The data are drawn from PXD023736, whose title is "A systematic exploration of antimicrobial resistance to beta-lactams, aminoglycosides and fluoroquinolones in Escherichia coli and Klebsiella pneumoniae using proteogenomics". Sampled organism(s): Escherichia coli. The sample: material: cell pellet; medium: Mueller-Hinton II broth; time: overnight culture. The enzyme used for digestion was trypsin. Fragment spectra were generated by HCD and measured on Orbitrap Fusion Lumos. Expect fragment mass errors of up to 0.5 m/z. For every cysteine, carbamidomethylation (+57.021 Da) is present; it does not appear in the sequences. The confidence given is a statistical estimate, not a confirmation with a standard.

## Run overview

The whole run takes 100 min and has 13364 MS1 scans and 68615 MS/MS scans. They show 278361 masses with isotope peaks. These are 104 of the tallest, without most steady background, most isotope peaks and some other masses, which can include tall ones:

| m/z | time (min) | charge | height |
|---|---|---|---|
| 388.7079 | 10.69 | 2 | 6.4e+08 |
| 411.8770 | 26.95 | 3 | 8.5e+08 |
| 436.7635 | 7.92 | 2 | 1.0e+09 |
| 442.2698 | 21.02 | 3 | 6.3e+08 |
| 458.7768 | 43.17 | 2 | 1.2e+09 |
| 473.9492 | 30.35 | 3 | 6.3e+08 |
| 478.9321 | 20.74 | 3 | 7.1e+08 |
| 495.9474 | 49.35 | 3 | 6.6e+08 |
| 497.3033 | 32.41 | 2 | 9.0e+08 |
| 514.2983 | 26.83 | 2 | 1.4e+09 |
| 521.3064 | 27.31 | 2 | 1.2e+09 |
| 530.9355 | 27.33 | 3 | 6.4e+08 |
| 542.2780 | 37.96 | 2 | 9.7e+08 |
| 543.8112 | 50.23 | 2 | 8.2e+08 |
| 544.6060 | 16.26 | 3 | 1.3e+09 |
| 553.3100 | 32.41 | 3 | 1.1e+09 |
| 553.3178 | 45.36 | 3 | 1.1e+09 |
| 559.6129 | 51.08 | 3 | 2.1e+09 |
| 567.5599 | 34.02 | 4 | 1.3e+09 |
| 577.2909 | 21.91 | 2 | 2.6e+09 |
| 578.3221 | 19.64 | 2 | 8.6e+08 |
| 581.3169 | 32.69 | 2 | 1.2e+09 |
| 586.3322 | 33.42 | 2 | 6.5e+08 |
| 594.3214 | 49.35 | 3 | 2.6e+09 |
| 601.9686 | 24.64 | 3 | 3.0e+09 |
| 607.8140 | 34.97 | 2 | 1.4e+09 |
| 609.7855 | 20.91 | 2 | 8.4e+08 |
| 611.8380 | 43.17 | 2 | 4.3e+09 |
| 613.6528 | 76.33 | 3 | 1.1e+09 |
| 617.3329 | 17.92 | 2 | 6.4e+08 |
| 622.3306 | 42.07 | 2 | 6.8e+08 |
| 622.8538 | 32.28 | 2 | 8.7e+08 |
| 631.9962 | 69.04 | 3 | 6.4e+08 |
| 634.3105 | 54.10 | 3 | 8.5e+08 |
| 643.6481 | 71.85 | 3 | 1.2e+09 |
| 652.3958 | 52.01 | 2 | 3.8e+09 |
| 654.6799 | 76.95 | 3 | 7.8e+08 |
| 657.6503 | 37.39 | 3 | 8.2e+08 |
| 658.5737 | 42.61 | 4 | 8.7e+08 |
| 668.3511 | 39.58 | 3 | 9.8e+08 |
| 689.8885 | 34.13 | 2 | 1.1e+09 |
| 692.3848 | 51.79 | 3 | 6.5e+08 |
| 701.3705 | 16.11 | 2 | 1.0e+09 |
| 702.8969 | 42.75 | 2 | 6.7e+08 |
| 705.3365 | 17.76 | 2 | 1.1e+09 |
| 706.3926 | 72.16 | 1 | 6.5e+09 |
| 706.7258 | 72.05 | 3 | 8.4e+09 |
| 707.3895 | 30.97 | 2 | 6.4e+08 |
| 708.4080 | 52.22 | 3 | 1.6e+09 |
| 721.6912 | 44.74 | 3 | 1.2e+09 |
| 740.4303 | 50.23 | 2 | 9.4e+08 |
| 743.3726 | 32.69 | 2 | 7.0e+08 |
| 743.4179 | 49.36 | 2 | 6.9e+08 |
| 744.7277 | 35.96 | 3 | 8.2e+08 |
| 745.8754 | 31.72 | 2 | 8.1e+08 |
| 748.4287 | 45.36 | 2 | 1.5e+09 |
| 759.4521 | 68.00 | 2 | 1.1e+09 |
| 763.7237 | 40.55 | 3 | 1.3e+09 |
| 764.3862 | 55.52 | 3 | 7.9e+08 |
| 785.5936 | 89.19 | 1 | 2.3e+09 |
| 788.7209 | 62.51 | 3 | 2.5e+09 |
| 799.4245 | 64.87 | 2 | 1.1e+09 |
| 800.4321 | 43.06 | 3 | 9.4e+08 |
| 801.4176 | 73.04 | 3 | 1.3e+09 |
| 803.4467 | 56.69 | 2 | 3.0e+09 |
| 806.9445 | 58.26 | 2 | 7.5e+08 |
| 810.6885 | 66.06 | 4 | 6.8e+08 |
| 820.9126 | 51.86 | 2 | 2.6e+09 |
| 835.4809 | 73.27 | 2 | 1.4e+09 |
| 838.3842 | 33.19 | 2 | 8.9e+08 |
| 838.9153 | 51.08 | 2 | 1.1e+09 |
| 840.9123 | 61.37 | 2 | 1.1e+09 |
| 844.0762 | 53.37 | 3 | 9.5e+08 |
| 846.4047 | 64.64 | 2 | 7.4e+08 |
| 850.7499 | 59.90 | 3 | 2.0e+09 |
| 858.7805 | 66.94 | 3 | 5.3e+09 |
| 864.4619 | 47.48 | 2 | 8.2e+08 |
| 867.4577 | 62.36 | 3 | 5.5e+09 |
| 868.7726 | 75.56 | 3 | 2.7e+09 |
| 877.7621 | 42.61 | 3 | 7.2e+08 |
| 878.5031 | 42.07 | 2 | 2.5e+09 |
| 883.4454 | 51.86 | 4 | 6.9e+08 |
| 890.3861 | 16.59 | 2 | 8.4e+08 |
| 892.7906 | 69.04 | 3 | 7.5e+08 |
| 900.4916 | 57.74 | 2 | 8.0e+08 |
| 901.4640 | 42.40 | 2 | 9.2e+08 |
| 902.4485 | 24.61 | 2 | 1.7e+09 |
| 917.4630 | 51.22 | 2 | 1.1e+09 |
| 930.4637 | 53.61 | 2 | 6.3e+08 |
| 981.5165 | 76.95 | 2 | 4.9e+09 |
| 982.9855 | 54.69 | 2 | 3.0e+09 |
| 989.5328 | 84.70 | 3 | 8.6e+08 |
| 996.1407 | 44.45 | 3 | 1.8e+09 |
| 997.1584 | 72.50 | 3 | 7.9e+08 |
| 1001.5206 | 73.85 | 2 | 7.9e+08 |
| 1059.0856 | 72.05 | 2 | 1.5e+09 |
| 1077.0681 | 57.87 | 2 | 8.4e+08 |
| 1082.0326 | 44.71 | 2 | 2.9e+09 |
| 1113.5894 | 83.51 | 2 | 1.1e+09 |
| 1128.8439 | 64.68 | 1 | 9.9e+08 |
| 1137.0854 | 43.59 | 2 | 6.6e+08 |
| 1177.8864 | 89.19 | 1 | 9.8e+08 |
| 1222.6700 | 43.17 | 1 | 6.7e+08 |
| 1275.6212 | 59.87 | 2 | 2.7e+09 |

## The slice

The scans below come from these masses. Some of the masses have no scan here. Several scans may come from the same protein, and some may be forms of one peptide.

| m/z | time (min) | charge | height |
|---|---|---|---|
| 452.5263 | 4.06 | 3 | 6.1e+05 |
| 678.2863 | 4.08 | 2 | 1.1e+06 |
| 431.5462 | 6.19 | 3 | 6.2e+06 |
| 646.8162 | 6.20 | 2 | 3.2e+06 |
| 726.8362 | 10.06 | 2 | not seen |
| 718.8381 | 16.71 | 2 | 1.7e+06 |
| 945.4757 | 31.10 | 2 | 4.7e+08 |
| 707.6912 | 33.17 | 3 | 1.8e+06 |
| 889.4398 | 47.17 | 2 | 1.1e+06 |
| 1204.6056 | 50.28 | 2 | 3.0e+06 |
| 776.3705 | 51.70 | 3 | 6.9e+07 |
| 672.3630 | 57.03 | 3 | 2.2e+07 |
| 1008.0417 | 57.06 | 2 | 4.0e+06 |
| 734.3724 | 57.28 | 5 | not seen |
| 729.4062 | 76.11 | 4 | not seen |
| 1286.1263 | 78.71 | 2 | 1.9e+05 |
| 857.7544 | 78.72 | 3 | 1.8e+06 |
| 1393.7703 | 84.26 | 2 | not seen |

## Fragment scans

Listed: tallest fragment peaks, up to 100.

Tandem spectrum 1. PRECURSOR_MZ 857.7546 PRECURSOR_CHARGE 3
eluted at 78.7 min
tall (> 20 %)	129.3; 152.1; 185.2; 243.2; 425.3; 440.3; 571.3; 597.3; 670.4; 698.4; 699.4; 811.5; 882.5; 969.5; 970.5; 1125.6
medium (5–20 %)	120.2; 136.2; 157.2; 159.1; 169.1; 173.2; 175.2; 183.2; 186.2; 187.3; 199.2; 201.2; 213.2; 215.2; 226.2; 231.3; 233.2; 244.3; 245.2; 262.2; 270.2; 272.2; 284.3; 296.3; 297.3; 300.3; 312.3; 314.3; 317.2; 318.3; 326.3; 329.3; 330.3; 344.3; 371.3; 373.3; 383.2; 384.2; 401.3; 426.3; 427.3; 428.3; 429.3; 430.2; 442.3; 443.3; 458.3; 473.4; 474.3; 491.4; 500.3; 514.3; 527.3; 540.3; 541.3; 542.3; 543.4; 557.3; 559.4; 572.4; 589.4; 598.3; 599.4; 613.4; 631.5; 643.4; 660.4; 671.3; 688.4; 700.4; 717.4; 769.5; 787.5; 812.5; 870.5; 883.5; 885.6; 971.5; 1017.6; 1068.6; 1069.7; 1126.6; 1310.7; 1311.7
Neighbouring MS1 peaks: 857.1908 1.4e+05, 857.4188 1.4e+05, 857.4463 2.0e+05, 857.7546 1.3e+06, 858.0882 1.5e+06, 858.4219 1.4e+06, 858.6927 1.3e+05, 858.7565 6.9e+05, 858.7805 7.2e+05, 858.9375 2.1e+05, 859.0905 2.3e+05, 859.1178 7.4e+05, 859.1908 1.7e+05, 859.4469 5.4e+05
Possible sequences:
1. EMGTGLVVTELMGQGVSAITGDYSR: 0.99
Source protein: Metalloprotease PmbA (pmbA, P0AFK1)
Fragment annotation: 136.2 immonium Y, 157.2 y1-H2O, 175.2 y1, 245.2 y2-NH3, 262.2 y2, 425.3 y3, 426.3 y3 isotope, 458.3 b5-H2O, 540.3 y4, 571.3 b6-H2O, 572.4 b6-H2O isotope, 589.4 b6, 597.3 y5, 598.3 y5 isotope, 631.5 b12++, 670.4 b7-H2O, 671.3 b7-H2O isotope, 688.4 b7, 698.4 y6, 699.4 y6 isotope, 787.5 b8, 811.5 y7, 812.5 y7 isotope, 870.5 b9-H2O, 882.5 y8, 883.5 y8 isotope, 969.5 y9, 970.5 y9 isotope, 1017.6 b10, 1068.6 y10, 1069.7 y10 isotope, 1125.6 y11, 1126.6 y11 isotope, 1310.7 y13, 1311.7 y13 isotope

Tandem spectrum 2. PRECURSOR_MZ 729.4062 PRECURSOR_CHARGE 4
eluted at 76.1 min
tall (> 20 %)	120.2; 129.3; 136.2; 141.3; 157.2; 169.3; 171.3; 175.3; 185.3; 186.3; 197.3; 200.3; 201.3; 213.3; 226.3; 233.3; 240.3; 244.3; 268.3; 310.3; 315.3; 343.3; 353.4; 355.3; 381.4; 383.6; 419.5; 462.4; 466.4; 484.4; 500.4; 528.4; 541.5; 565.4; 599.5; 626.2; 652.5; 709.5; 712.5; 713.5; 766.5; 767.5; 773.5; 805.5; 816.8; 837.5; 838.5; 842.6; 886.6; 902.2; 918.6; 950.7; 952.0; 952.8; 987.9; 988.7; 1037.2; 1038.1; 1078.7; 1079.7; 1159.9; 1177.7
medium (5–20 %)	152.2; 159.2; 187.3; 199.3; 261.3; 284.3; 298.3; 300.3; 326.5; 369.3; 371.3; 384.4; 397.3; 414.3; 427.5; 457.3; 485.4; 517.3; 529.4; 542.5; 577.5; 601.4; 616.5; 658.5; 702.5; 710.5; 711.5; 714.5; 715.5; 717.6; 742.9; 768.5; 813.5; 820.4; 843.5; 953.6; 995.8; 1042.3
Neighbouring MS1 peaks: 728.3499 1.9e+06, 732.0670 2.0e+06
Possible sequences:
1. APVIFANEVATGLFGHLVGAIAGGSVYRK: 0.99
Source protein: Metalloprotease PmbA (pmbA, P0AFK1)
Fragment annotation: 120.2 immonium F, 136.2 immonium Y, 141.3 a2, 169.3 b2, 240.3 a3, 268.3 b3, 353.4 a4, 355.3 y6++, 381.4 b4, 419.5 y8++, 466.4 y3, 500.4 a5, 528.4 b5, 565.4 y4, 599.5 b6, 652.5 y5, 709.5 y6, 766.5 y7, 767.5 y7 isotope, 816.8 y16++, 837.5 y8, 838.5 y8 isotope, 842.6 b8, 843.5 b8 isotope, 950.7 y9, 952.0 y19++, 987.9 y20++, 1037.2 y21++, 1078.7 y11, 1079.7 y11 isotope, 1177.7 y12

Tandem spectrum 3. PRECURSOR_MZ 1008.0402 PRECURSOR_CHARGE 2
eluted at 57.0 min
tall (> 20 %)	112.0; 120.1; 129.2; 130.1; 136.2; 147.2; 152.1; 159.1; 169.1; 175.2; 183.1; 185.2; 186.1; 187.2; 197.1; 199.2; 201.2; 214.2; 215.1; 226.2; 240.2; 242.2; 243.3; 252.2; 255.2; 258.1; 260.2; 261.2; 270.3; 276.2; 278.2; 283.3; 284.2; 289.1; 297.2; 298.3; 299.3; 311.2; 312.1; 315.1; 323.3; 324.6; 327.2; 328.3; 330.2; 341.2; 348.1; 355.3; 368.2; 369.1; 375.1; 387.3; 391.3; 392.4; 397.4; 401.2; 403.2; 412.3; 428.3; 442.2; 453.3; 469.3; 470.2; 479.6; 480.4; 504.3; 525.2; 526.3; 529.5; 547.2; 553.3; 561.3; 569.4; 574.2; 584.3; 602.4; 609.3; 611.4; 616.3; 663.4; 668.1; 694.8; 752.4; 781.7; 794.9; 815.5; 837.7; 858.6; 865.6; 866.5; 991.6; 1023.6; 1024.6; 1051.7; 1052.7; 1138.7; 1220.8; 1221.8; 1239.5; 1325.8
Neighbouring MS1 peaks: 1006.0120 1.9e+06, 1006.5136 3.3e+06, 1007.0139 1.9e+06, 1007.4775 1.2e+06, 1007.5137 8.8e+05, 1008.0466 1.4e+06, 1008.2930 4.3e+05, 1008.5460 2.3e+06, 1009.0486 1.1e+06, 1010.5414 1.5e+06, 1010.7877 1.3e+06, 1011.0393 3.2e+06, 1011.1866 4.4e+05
Possible sequences:
1. NVGDRPLLWSTLGQSLMK: 0.99
Source protein: Protein HemY (hemY, P0ACB9)
Fragment annotation: 147.2 y1, 159.1 immonium W, 186.1 a2, 197.1 b2-NH3, 214.2 b2, 260.2 y2-H2O, 278.2 y2, 368.2 b4-H2O, 391.3 y3, 663.4 y6, 752.4 b7, 815.5 y14++, 865.6 b8, 866.5 b8 isotope, 1051.7 b9, 1052.7 b9 isotope, 1138.7 b10

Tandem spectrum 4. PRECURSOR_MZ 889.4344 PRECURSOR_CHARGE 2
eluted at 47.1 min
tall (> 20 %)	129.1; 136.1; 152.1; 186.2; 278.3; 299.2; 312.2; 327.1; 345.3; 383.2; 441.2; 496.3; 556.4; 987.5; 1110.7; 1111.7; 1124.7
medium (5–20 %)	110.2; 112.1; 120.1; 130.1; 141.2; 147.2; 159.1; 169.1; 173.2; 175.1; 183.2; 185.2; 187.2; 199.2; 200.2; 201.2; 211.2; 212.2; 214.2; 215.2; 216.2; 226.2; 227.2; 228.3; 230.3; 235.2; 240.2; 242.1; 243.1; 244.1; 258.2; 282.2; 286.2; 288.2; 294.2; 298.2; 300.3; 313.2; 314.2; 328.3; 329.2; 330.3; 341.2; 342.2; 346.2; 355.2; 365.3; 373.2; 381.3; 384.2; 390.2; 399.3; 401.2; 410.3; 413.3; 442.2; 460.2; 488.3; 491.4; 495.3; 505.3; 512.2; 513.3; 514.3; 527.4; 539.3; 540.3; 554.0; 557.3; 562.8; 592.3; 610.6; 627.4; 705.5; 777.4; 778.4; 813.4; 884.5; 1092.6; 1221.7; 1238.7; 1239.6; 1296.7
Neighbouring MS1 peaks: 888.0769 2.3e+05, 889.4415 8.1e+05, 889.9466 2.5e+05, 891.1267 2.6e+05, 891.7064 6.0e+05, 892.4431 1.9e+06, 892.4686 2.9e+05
Possible sequences:
1. YYNVQPEAWAPLGGGR: 0.99
Source protein: Dehydrogenase (Z0377, Q8X6G0)
Fragment annotation: 159.1 immonium W, 175.1 y1, 214.2 y2-H2O, 299.2 a2, 327.1 b2, 346.2 y4, 413.3 a3, 441.2 b3, 442.2 b3 isotope, 512.2 a4, 539.3 y6-NH3, 540.3 b4, 556.4 y6, 557.3 y6 isotope, 627.4 y7, 813.4 y8, 884.5 y9, 1092.6 y11-H2O, 1110.7 y11, 1111.7 y11 isotope, 1238.7 y12, 1239.6 y12 isotope

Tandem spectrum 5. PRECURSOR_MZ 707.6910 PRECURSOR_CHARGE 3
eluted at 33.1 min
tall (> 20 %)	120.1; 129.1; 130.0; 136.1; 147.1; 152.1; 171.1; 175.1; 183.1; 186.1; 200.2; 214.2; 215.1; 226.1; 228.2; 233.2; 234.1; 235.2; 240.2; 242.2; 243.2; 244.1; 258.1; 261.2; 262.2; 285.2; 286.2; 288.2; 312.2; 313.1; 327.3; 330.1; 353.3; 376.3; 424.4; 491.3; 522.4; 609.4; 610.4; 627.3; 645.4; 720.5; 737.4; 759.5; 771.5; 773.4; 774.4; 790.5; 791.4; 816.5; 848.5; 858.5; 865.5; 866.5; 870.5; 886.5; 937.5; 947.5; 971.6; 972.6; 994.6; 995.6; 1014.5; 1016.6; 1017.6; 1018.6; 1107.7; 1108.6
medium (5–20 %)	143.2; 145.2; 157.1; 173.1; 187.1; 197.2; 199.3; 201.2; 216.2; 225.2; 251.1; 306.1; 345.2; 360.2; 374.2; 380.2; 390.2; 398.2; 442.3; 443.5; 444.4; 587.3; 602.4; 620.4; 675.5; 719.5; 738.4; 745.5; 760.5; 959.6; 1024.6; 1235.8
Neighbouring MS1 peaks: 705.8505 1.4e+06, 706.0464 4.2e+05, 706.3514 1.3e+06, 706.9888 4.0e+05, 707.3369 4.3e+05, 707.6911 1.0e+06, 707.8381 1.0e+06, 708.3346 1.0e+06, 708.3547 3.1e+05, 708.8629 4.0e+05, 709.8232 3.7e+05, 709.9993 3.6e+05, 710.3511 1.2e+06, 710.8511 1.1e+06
Possible sequences:
1. EREETQIQLEQQSSFLR: 0.99
Source protein: Aerobic respiration control sensor protein ArcB (arcB, P58363)
Fragment annotation: 120.1 immonium F, 175.1 y1, 258.1 a2, 288.2 y2, 398.2 b3-NH3, 522.4 y4, 609.4 y5, 610.4 y5 isotope, 627.3 b5-H2O, 645.4 b5, 737.4 y6, 738.4 y6 isotope, 773.4 b6, 774.4 b6 isotope, 848.5 y7-NH3, 865.5 y7, 866.5 y7 isotope, 886.5 b7, 994.6 y8, 995.6 y8 isotope, 1014.5 b8, 1107.7 y9, 1108.6 y9 isotope, 1235.8 y10

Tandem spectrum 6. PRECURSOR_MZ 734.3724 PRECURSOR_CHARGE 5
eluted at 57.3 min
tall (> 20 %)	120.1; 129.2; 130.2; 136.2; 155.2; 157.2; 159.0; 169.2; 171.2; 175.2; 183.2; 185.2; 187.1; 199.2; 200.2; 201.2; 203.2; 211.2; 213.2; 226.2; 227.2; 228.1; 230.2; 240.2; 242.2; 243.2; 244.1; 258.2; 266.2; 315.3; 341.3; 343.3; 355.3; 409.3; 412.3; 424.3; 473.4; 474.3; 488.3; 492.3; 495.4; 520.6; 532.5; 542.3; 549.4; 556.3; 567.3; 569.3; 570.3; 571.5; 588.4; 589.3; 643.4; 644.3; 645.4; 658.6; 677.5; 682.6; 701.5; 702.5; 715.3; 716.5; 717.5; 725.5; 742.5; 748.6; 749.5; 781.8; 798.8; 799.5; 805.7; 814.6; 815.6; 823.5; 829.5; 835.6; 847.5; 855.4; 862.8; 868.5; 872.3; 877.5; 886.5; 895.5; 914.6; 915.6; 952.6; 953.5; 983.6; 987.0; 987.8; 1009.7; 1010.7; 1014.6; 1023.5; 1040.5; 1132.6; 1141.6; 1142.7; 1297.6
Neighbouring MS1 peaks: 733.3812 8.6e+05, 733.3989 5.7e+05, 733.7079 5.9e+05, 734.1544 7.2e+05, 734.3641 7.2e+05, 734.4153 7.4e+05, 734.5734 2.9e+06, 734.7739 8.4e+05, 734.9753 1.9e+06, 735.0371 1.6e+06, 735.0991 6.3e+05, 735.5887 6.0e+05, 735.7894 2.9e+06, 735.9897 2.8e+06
Possible sequences:
1. HQVALQVAMAEHLIECDDHDTAQQIIIDGLKR: 0.99
Source protein: Protein HemY (hemY, P0ACB9)
Fragment annotation: 157.2 y1-H2O, 175.2 y1, 183.2 b3++, 266.2 b2, 424.3 b8++, 473.4 y4, 532.5 b5-NH3, 549.4 b5, 570.3 y5-H2O, 588.4 y5, 589.3 y5 isotope, 658.6 b12++, 677.5 b6, 701.5 y6, 702.5 y6 isotope, 715.3 b13++, 814.6 y7, 815.6 y7 isotope, 847.5 b8

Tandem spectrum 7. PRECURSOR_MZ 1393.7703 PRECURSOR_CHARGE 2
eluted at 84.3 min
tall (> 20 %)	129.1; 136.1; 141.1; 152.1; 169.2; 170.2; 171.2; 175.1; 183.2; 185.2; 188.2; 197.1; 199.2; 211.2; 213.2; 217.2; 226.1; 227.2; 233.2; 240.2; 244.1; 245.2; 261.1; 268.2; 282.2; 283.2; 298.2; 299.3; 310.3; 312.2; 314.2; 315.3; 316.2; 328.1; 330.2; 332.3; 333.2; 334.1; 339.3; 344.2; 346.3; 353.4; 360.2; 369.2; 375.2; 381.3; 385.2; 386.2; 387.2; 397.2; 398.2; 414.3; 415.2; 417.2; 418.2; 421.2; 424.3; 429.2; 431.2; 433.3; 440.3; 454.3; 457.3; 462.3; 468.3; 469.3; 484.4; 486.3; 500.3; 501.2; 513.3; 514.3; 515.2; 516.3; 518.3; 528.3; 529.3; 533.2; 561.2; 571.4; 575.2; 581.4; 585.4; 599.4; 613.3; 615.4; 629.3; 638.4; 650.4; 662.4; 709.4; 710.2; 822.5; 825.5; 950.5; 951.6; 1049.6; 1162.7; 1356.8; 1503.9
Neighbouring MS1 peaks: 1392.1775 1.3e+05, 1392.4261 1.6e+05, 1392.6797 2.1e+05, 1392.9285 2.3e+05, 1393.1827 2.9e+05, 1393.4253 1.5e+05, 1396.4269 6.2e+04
Relative to scan 2, the neutral mass is about 128.07 Da lighter. Recurring here: that scan's b2, b3, b4, b5 and b6. Shifted by that mass: that scan's y6 to 581.4 (y5 here), y7 to 638.4 (y6 here), y8 to 709.4 (y7 here), y9 to 822.5 (y8 here), y11 to 950.5 (y10 here).
Possible sequences:
1. APVIFANEVATGLFGHLVGAIAGGSVYR: 0.90
Source protein: Metalloprotease PmbA (pmbA, P0AFK1)
Fragment annotation: 136.1 immonium Y, 141.1 a2, 169.2 b2, 175.1 y1, 240.2 a3, 268.2 b3, 381.3 b4, 528.3 b5, 571.4 a6, 581.4 y5, 599.4 b6, 638.4 y6, 709.4 y7, 822.5 y8, 825.5 b8-NH3, 950.5 y10, 951.6 y10 isotope, 1049.6 y11, 1162.7 y12, 1356.8 y14, 1503.9 y15

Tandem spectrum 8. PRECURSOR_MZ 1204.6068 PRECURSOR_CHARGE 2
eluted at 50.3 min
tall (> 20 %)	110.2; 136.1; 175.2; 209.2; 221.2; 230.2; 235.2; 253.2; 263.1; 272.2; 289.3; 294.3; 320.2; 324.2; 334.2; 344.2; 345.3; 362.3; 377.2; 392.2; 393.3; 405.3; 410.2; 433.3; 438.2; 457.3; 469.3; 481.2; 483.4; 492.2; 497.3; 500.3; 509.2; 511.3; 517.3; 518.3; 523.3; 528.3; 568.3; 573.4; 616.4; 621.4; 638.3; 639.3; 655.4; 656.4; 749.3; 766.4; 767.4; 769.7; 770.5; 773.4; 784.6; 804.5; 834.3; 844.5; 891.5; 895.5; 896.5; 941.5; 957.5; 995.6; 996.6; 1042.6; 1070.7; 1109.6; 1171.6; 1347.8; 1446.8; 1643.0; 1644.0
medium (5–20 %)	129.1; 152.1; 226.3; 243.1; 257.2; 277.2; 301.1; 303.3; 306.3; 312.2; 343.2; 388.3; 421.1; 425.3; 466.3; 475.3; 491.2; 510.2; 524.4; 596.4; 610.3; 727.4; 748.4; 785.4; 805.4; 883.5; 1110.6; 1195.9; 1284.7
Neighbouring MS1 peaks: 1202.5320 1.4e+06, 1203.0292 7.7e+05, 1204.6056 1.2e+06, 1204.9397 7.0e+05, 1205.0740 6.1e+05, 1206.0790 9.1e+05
Possible sequences:
1. NADHAEQPVVNYLLAAEAAQQR: 0.99
Source protein: Protein HemY (hemY, P0ACB9)
Fragment annotation: 110.2 immonium H, 136.1 immonium Y, 175.2 y1, 301.1 b3, 303.3 y2, 410.2 a4, 421.1 b4-NH3, 438.2 b4, 481.2 a5, 491.2 b5-H2O, 492.2 b5-NH3, 509.2 b5, 510.2 b5 isotope, 573.4 y5, 610.3 a6, 621.4 b6-NH3, 638.3 b6, 639.3 b6 isotope, 748.4 b7-H2O, 749.3 b7-NH3, 766.4 b7, 767.4 b7 isotope, 773.4 y7, 844.5 y8, 957.5 y9, 1070.7 y10, 1195.9 parent-H2O++, 1347.8 y12, 1446.8 y13, 1643.0 y15, 1644.0 y15 isotope

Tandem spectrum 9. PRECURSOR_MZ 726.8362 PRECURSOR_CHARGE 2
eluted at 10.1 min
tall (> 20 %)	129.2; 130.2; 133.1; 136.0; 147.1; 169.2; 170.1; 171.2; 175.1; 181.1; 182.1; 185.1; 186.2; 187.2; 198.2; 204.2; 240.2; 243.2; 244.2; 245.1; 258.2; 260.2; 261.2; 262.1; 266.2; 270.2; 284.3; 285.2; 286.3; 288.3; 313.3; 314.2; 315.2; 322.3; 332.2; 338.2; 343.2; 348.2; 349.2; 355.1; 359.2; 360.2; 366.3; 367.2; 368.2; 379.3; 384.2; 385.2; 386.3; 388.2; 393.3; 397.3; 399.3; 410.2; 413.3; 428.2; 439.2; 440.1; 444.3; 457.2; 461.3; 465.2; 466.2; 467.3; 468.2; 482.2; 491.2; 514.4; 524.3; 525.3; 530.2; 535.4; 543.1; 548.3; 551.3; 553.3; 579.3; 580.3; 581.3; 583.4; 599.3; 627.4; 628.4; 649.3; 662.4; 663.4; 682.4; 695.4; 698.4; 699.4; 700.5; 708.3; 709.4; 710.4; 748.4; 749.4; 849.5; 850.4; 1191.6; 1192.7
Possible sequences:
1. NM[+15.9949]GGDITVTSEQGK: 0.99
Source protein: Aerobic respiration control sensor protein ArcB (arcB, P58363)
Fragment annotation: 129.2 y1-H2O, 147.1 y1, 186.2 y2-H2O, 204.2 y2, 262.1 b2, 314.2 y3-H2O, 332.2 y3, 359.2 b4-NH3, 444.3 y4-NH3, 461.3 y4, 491.2 b5, 548.3 y5, 649.3 y6, 748.4 y7, 849.5 y8, 850.4 y8 isotope, 1191.6 y12, 1192.7 y12 isotope

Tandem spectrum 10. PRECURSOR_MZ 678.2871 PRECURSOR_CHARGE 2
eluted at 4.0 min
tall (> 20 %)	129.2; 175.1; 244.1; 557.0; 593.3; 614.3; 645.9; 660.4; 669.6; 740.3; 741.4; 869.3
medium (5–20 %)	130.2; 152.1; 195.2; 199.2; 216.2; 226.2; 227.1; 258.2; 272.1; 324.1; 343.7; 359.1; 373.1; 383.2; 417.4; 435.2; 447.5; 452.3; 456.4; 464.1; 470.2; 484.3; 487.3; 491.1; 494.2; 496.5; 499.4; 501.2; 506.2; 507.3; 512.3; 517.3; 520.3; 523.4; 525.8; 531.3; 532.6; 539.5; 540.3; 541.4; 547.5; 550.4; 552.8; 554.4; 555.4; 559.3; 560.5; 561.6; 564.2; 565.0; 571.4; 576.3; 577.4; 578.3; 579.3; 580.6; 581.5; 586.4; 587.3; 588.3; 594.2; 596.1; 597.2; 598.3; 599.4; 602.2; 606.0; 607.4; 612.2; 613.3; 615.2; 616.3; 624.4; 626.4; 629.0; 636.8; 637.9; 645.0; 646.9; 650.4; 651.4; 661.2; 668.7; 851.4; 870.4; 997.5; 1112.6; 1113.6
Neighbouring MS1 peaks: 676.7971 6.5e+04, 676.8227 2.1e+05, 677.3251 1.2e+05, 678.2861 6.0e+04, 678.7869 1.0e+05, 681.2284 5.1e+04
Possible sequences:
1. NEDKEFSGCNR: 0.99
Source protein: Aerobic respiration control sensor protein ArcB (arcB, P58363)
Fragment annotation: 175.1 y1, 216.2 a2, 226.2 b2-H2O, 244.1 b2, 359.1 b3, 435.2 y7++, 470.2 b4-NH3, 487.3 b4, 499.4 y8++, 506.2 y4, 507.3 y4 isotope, 593.3 y5, 594.2 y5 isotope, 669.6 parent-H2O++, 740.3 y6, 741.4 y6 isotope, 851.4 y7-H2O, 869.3 y7, 870.4 y7 isotope, 997.5 y8, 1112.6 y9, 1113.6 y9 isotope

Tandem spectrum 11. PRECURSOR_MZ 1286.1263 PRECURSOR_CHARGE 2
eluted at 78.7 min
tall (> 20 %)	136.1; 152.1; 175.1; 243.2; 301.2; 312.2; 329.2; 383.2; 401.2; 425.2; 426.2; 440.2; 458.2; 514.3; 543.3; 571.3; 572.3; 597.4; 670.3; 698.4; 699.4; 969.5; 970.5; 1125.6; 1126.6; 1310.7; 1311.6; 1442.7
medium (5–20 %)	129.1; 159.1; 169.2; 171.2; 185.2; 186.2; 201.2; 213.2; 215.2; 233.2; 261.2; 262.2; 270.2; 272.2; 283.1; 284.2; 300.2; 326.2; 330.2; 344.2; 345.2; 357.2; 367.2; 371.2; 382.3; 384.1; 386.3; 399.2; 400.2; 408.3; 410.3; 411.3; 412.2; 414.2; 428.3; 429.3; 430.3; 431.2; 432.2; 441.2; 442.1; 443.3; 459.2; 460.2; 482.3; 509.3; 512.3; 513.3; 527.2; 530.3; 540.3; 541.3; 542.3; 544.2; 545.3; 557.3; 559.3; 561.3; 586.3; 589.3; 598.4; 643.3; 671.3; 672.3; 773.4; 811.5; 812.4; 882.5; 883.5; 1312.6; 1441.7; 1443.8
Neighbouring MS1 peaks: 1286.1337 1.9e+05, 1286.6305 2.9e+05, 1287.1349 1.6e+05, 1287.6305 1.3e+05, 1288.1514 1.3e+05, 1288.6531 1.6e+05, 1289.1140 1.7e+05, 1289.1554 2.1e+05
The same neutral mass as scan 1, in a different charge state and at about the same time. The peaks in common include that scan's y4, y5, y6, y7, y8, y9, y11 and y13.
Possible sequences:
1. EMGTGLVVTELMGQGVSAITGDYSR: 0.99
Source protein: Metalloprotease PmbA (pmbA, P0AFK1)
Fragment annotation: 136.1 immonium Y, 175.1 y1, 243.2 b2-H2O, 261.2 b2, 262.2 y2, 300.2 b3-H2O, 401.2 b4-H2O, 408.3 y3-NH3, 425.2 y3, 426.2 y3 isotope, 458.2 b5-H2O, 459.2 b5-H2O isotope, 540.3 y4, 561.3 a6, 571.3 b6-H2O, 572.3 b6-H2O isotope, 589.3 b6, 597.4 y5, 598.4 y5 isotope, 670.3 b7-H2O, 698.4 y6, 699.4 y6 isotope, 811.5 y7, 882.5 y8, 969.5 y9, 970.5 y9 isotope, 1125.6 y11, 1126.6 y11 isotope, 1310.7 y13, 1311.6 y13 isotope, 1441.7 y14

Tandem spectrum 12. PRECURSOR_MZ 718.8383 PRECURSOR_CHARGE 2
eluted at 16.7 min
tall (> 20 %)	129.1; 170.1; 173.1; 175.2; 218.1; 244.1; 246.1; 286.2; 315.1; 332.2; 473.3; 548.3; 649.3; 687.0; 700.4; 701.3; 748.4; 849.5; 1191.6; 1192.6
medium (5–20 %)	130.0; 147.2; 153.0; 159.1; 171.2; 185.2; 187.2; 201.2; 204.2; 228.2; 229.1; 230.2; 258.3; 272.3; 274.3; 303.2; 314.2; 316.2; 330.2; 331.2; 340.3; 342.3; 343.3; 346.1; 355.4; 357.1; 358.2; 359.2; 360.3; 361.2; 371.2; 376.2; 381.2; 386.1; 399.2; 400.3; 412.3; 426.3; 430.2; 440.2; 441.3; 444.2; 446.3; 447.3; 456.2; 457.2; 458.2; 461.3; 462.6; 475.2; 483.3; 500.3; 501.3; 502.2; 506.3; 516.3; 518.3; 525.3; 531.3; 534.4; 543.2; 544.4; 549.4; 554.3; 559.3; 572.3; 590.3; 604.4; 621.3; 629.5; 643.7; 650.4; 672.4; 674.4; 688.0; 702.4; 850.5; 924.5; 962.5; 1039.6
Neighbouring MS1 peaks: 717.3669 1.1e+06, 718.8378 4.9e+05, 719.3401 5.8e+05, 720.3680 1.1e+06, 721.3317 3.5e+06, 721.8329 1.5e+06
Relative to scan 9, the neutral mass is about 16.00 Da lighter. Recurring here: that scan's y2, y3, y4, y5, y6, y7, y8 and y12. Shifted by that mass: scan 9's b2 to 246.1, b5 to 475.2.
Possible sequences:
1. NMGGDITVTSEQGK: 0.99
Source protein: Aerobic respiration control sensor protein ArcB (arcB, P58363)
Fragment annotation: 129.1 y1-H2O, 147.2 y1, 187.2 y2-NH3, 204.2 y2, 218.1 a2, 228.2 b2-H2O, 229.1 b2-NH3, 246.1 b2, 286.2 b3-NH3, 303.2 b3, 314.2 y3-H2O, 315.1 y3-NH3, 332.2 y3, 444.2 y4-NH3, 457.2 b5-H2O, 458.2 b5-NH3, 461.3 y4, 475.2 b5, 548.3 y5, 549.4 y5 isotope, 649.3 y6, 650.4 y6 isotope, 748.4 y7, 849.5 y8, 850.5 y8 isotope, 962.5 y9, 1191.6 y12, 1192.6 y12 isotope

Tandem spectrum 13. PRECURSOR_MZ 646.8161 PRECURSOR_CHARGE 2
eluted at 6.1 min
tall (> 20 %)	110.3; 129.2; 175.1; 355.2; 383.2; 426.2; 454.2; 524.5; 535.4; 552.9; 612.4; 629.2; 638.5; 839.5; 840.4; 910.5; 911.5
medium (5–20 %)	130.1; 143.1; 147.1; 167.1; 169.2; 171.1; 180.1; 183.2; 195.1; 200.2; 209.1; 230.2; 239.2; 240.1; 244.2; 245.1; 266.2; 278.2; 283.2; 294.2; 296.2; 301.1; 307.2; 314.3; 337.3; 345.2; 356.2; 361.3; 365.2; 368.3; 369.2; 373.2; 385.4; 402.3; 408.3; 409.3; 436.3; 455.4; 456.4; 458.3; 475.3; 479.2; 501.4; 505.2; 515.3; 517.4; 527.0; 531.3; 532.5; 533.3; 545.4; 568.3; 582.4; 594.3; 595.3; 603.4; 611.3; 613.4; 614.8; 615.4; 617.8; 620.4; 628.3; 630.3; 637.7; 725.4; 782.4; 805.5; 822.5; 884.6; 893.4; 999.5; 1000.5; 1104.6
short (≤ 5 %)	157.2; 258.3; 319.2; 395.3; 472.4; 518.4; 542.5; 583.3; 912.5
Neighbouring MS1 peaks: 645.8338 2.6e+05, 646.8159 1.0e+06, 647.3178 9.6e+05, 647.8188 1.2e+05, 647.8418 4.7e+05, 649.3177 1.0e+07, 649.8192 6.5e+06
Possible sequences:
1. STGHAGGIHNWR: 0.99
Source protein: Metalloprotease PmbA (pmbA, P0AFK1)
Fragment annotation: 157.2 y1-H2O, 171.1 b2-H2O, 175.1 y1, 355.2 a4, 361.3 y2, 365.2 b4-H2O, 383.2 b4, 426.2 a5, 436.3 b5-H2O, 454.2 b5, 458.3 y3-NH3, 475.3 y3, 524.5 y9++, 552.9 y10++, 568.3 b7, 594.3 y4-H2O, 603.4 y11++, 612.4 y4, 613.4 y4 isotope, 637.7 parent-H2O++, 725.4 y5, 782.4 y6, 822.5 y7-NH3, 839.5 y7, 840.4 y7 isotope, 893.4 y8-NH3, 910.5 y8, 911.5 y8 isotope, 1104.6 y10

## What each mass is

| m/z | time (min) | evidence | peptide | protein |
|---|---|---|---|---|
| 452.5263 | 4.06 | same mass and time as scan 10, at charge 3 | NEDKEFSGCNR | arcB |
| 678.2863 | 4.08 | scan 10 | NEDKEFSGCNR | arcB |
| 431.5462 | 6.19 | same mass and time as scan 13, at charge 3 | STGHAGGIHNWR | pmbA |
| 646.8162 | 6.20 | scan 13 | STGHAGGIHNWR | pmbA |
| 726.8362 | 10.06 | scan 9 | NM[+15.9949]GGDITVTSEQGK | arcB |
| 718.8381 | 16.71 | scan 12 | NMGGDITVTSEQGK | arcB |
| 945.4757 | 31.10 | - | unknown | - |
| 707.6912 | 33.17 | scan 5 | EREETQIQLEQQSSFLR | arcB |
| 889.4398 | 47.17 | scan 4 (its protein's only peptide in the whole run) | YYNVQPEAWAPLGGGR | Dehydrogenase (Q8X6G0) (rests on one peptide) |
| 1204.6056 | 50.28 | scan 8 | NADHAEQPVVNYLLAAEAAQQR | hemY |
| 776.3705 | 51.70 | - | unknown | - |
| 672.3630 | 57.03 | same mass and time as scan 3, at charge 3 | NVGDRPLLWSTLGQSLMK | hemY |
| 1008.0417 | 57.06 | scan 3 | NVGDRPLLWSTLGQSLMK | hemY |
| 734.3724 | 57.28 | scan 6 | HQVALQVAMAEHLIECDDHDTAQQIIIDGLKR | hemY |
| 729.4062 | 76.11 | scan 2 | APVIFANEVATGLFGHLVGAIAGGSVYRK | pmbA |
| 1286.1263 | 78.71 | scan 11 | EMGTGLVVTELMGQGVSAITGDYSR | pmbA |
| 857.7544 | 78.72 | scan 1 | EMGTGLVVTELMGQGVSAITGDYSR | pmbA |
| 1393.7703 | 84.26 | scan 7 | APVIFANEVATGLFGHLVGAIAGGSVYR | pmbA |

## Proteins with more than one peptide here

- Scans 1, 2, 7, 11 and 13: 4 peptides of Metalloprotease PmbA (pmbA, P0AFK1). These scans cover residues 244-272, 341-352 and 366-390 of its 450 residues.
- Scans 3, 6 and 8: 3 peptides of Protein HemY (hemY, P0ACB9). These scans cover residues 110-131, 261-292 and 323-340 of its 398 residues.
- Scans 5, 9, 10 and 12: 3 peptides of Aerobic respiration control sensor protein ArcB (arcB, P58363). These scans cover residues 142-158, 172-182 and 482-495 of its 778 residues.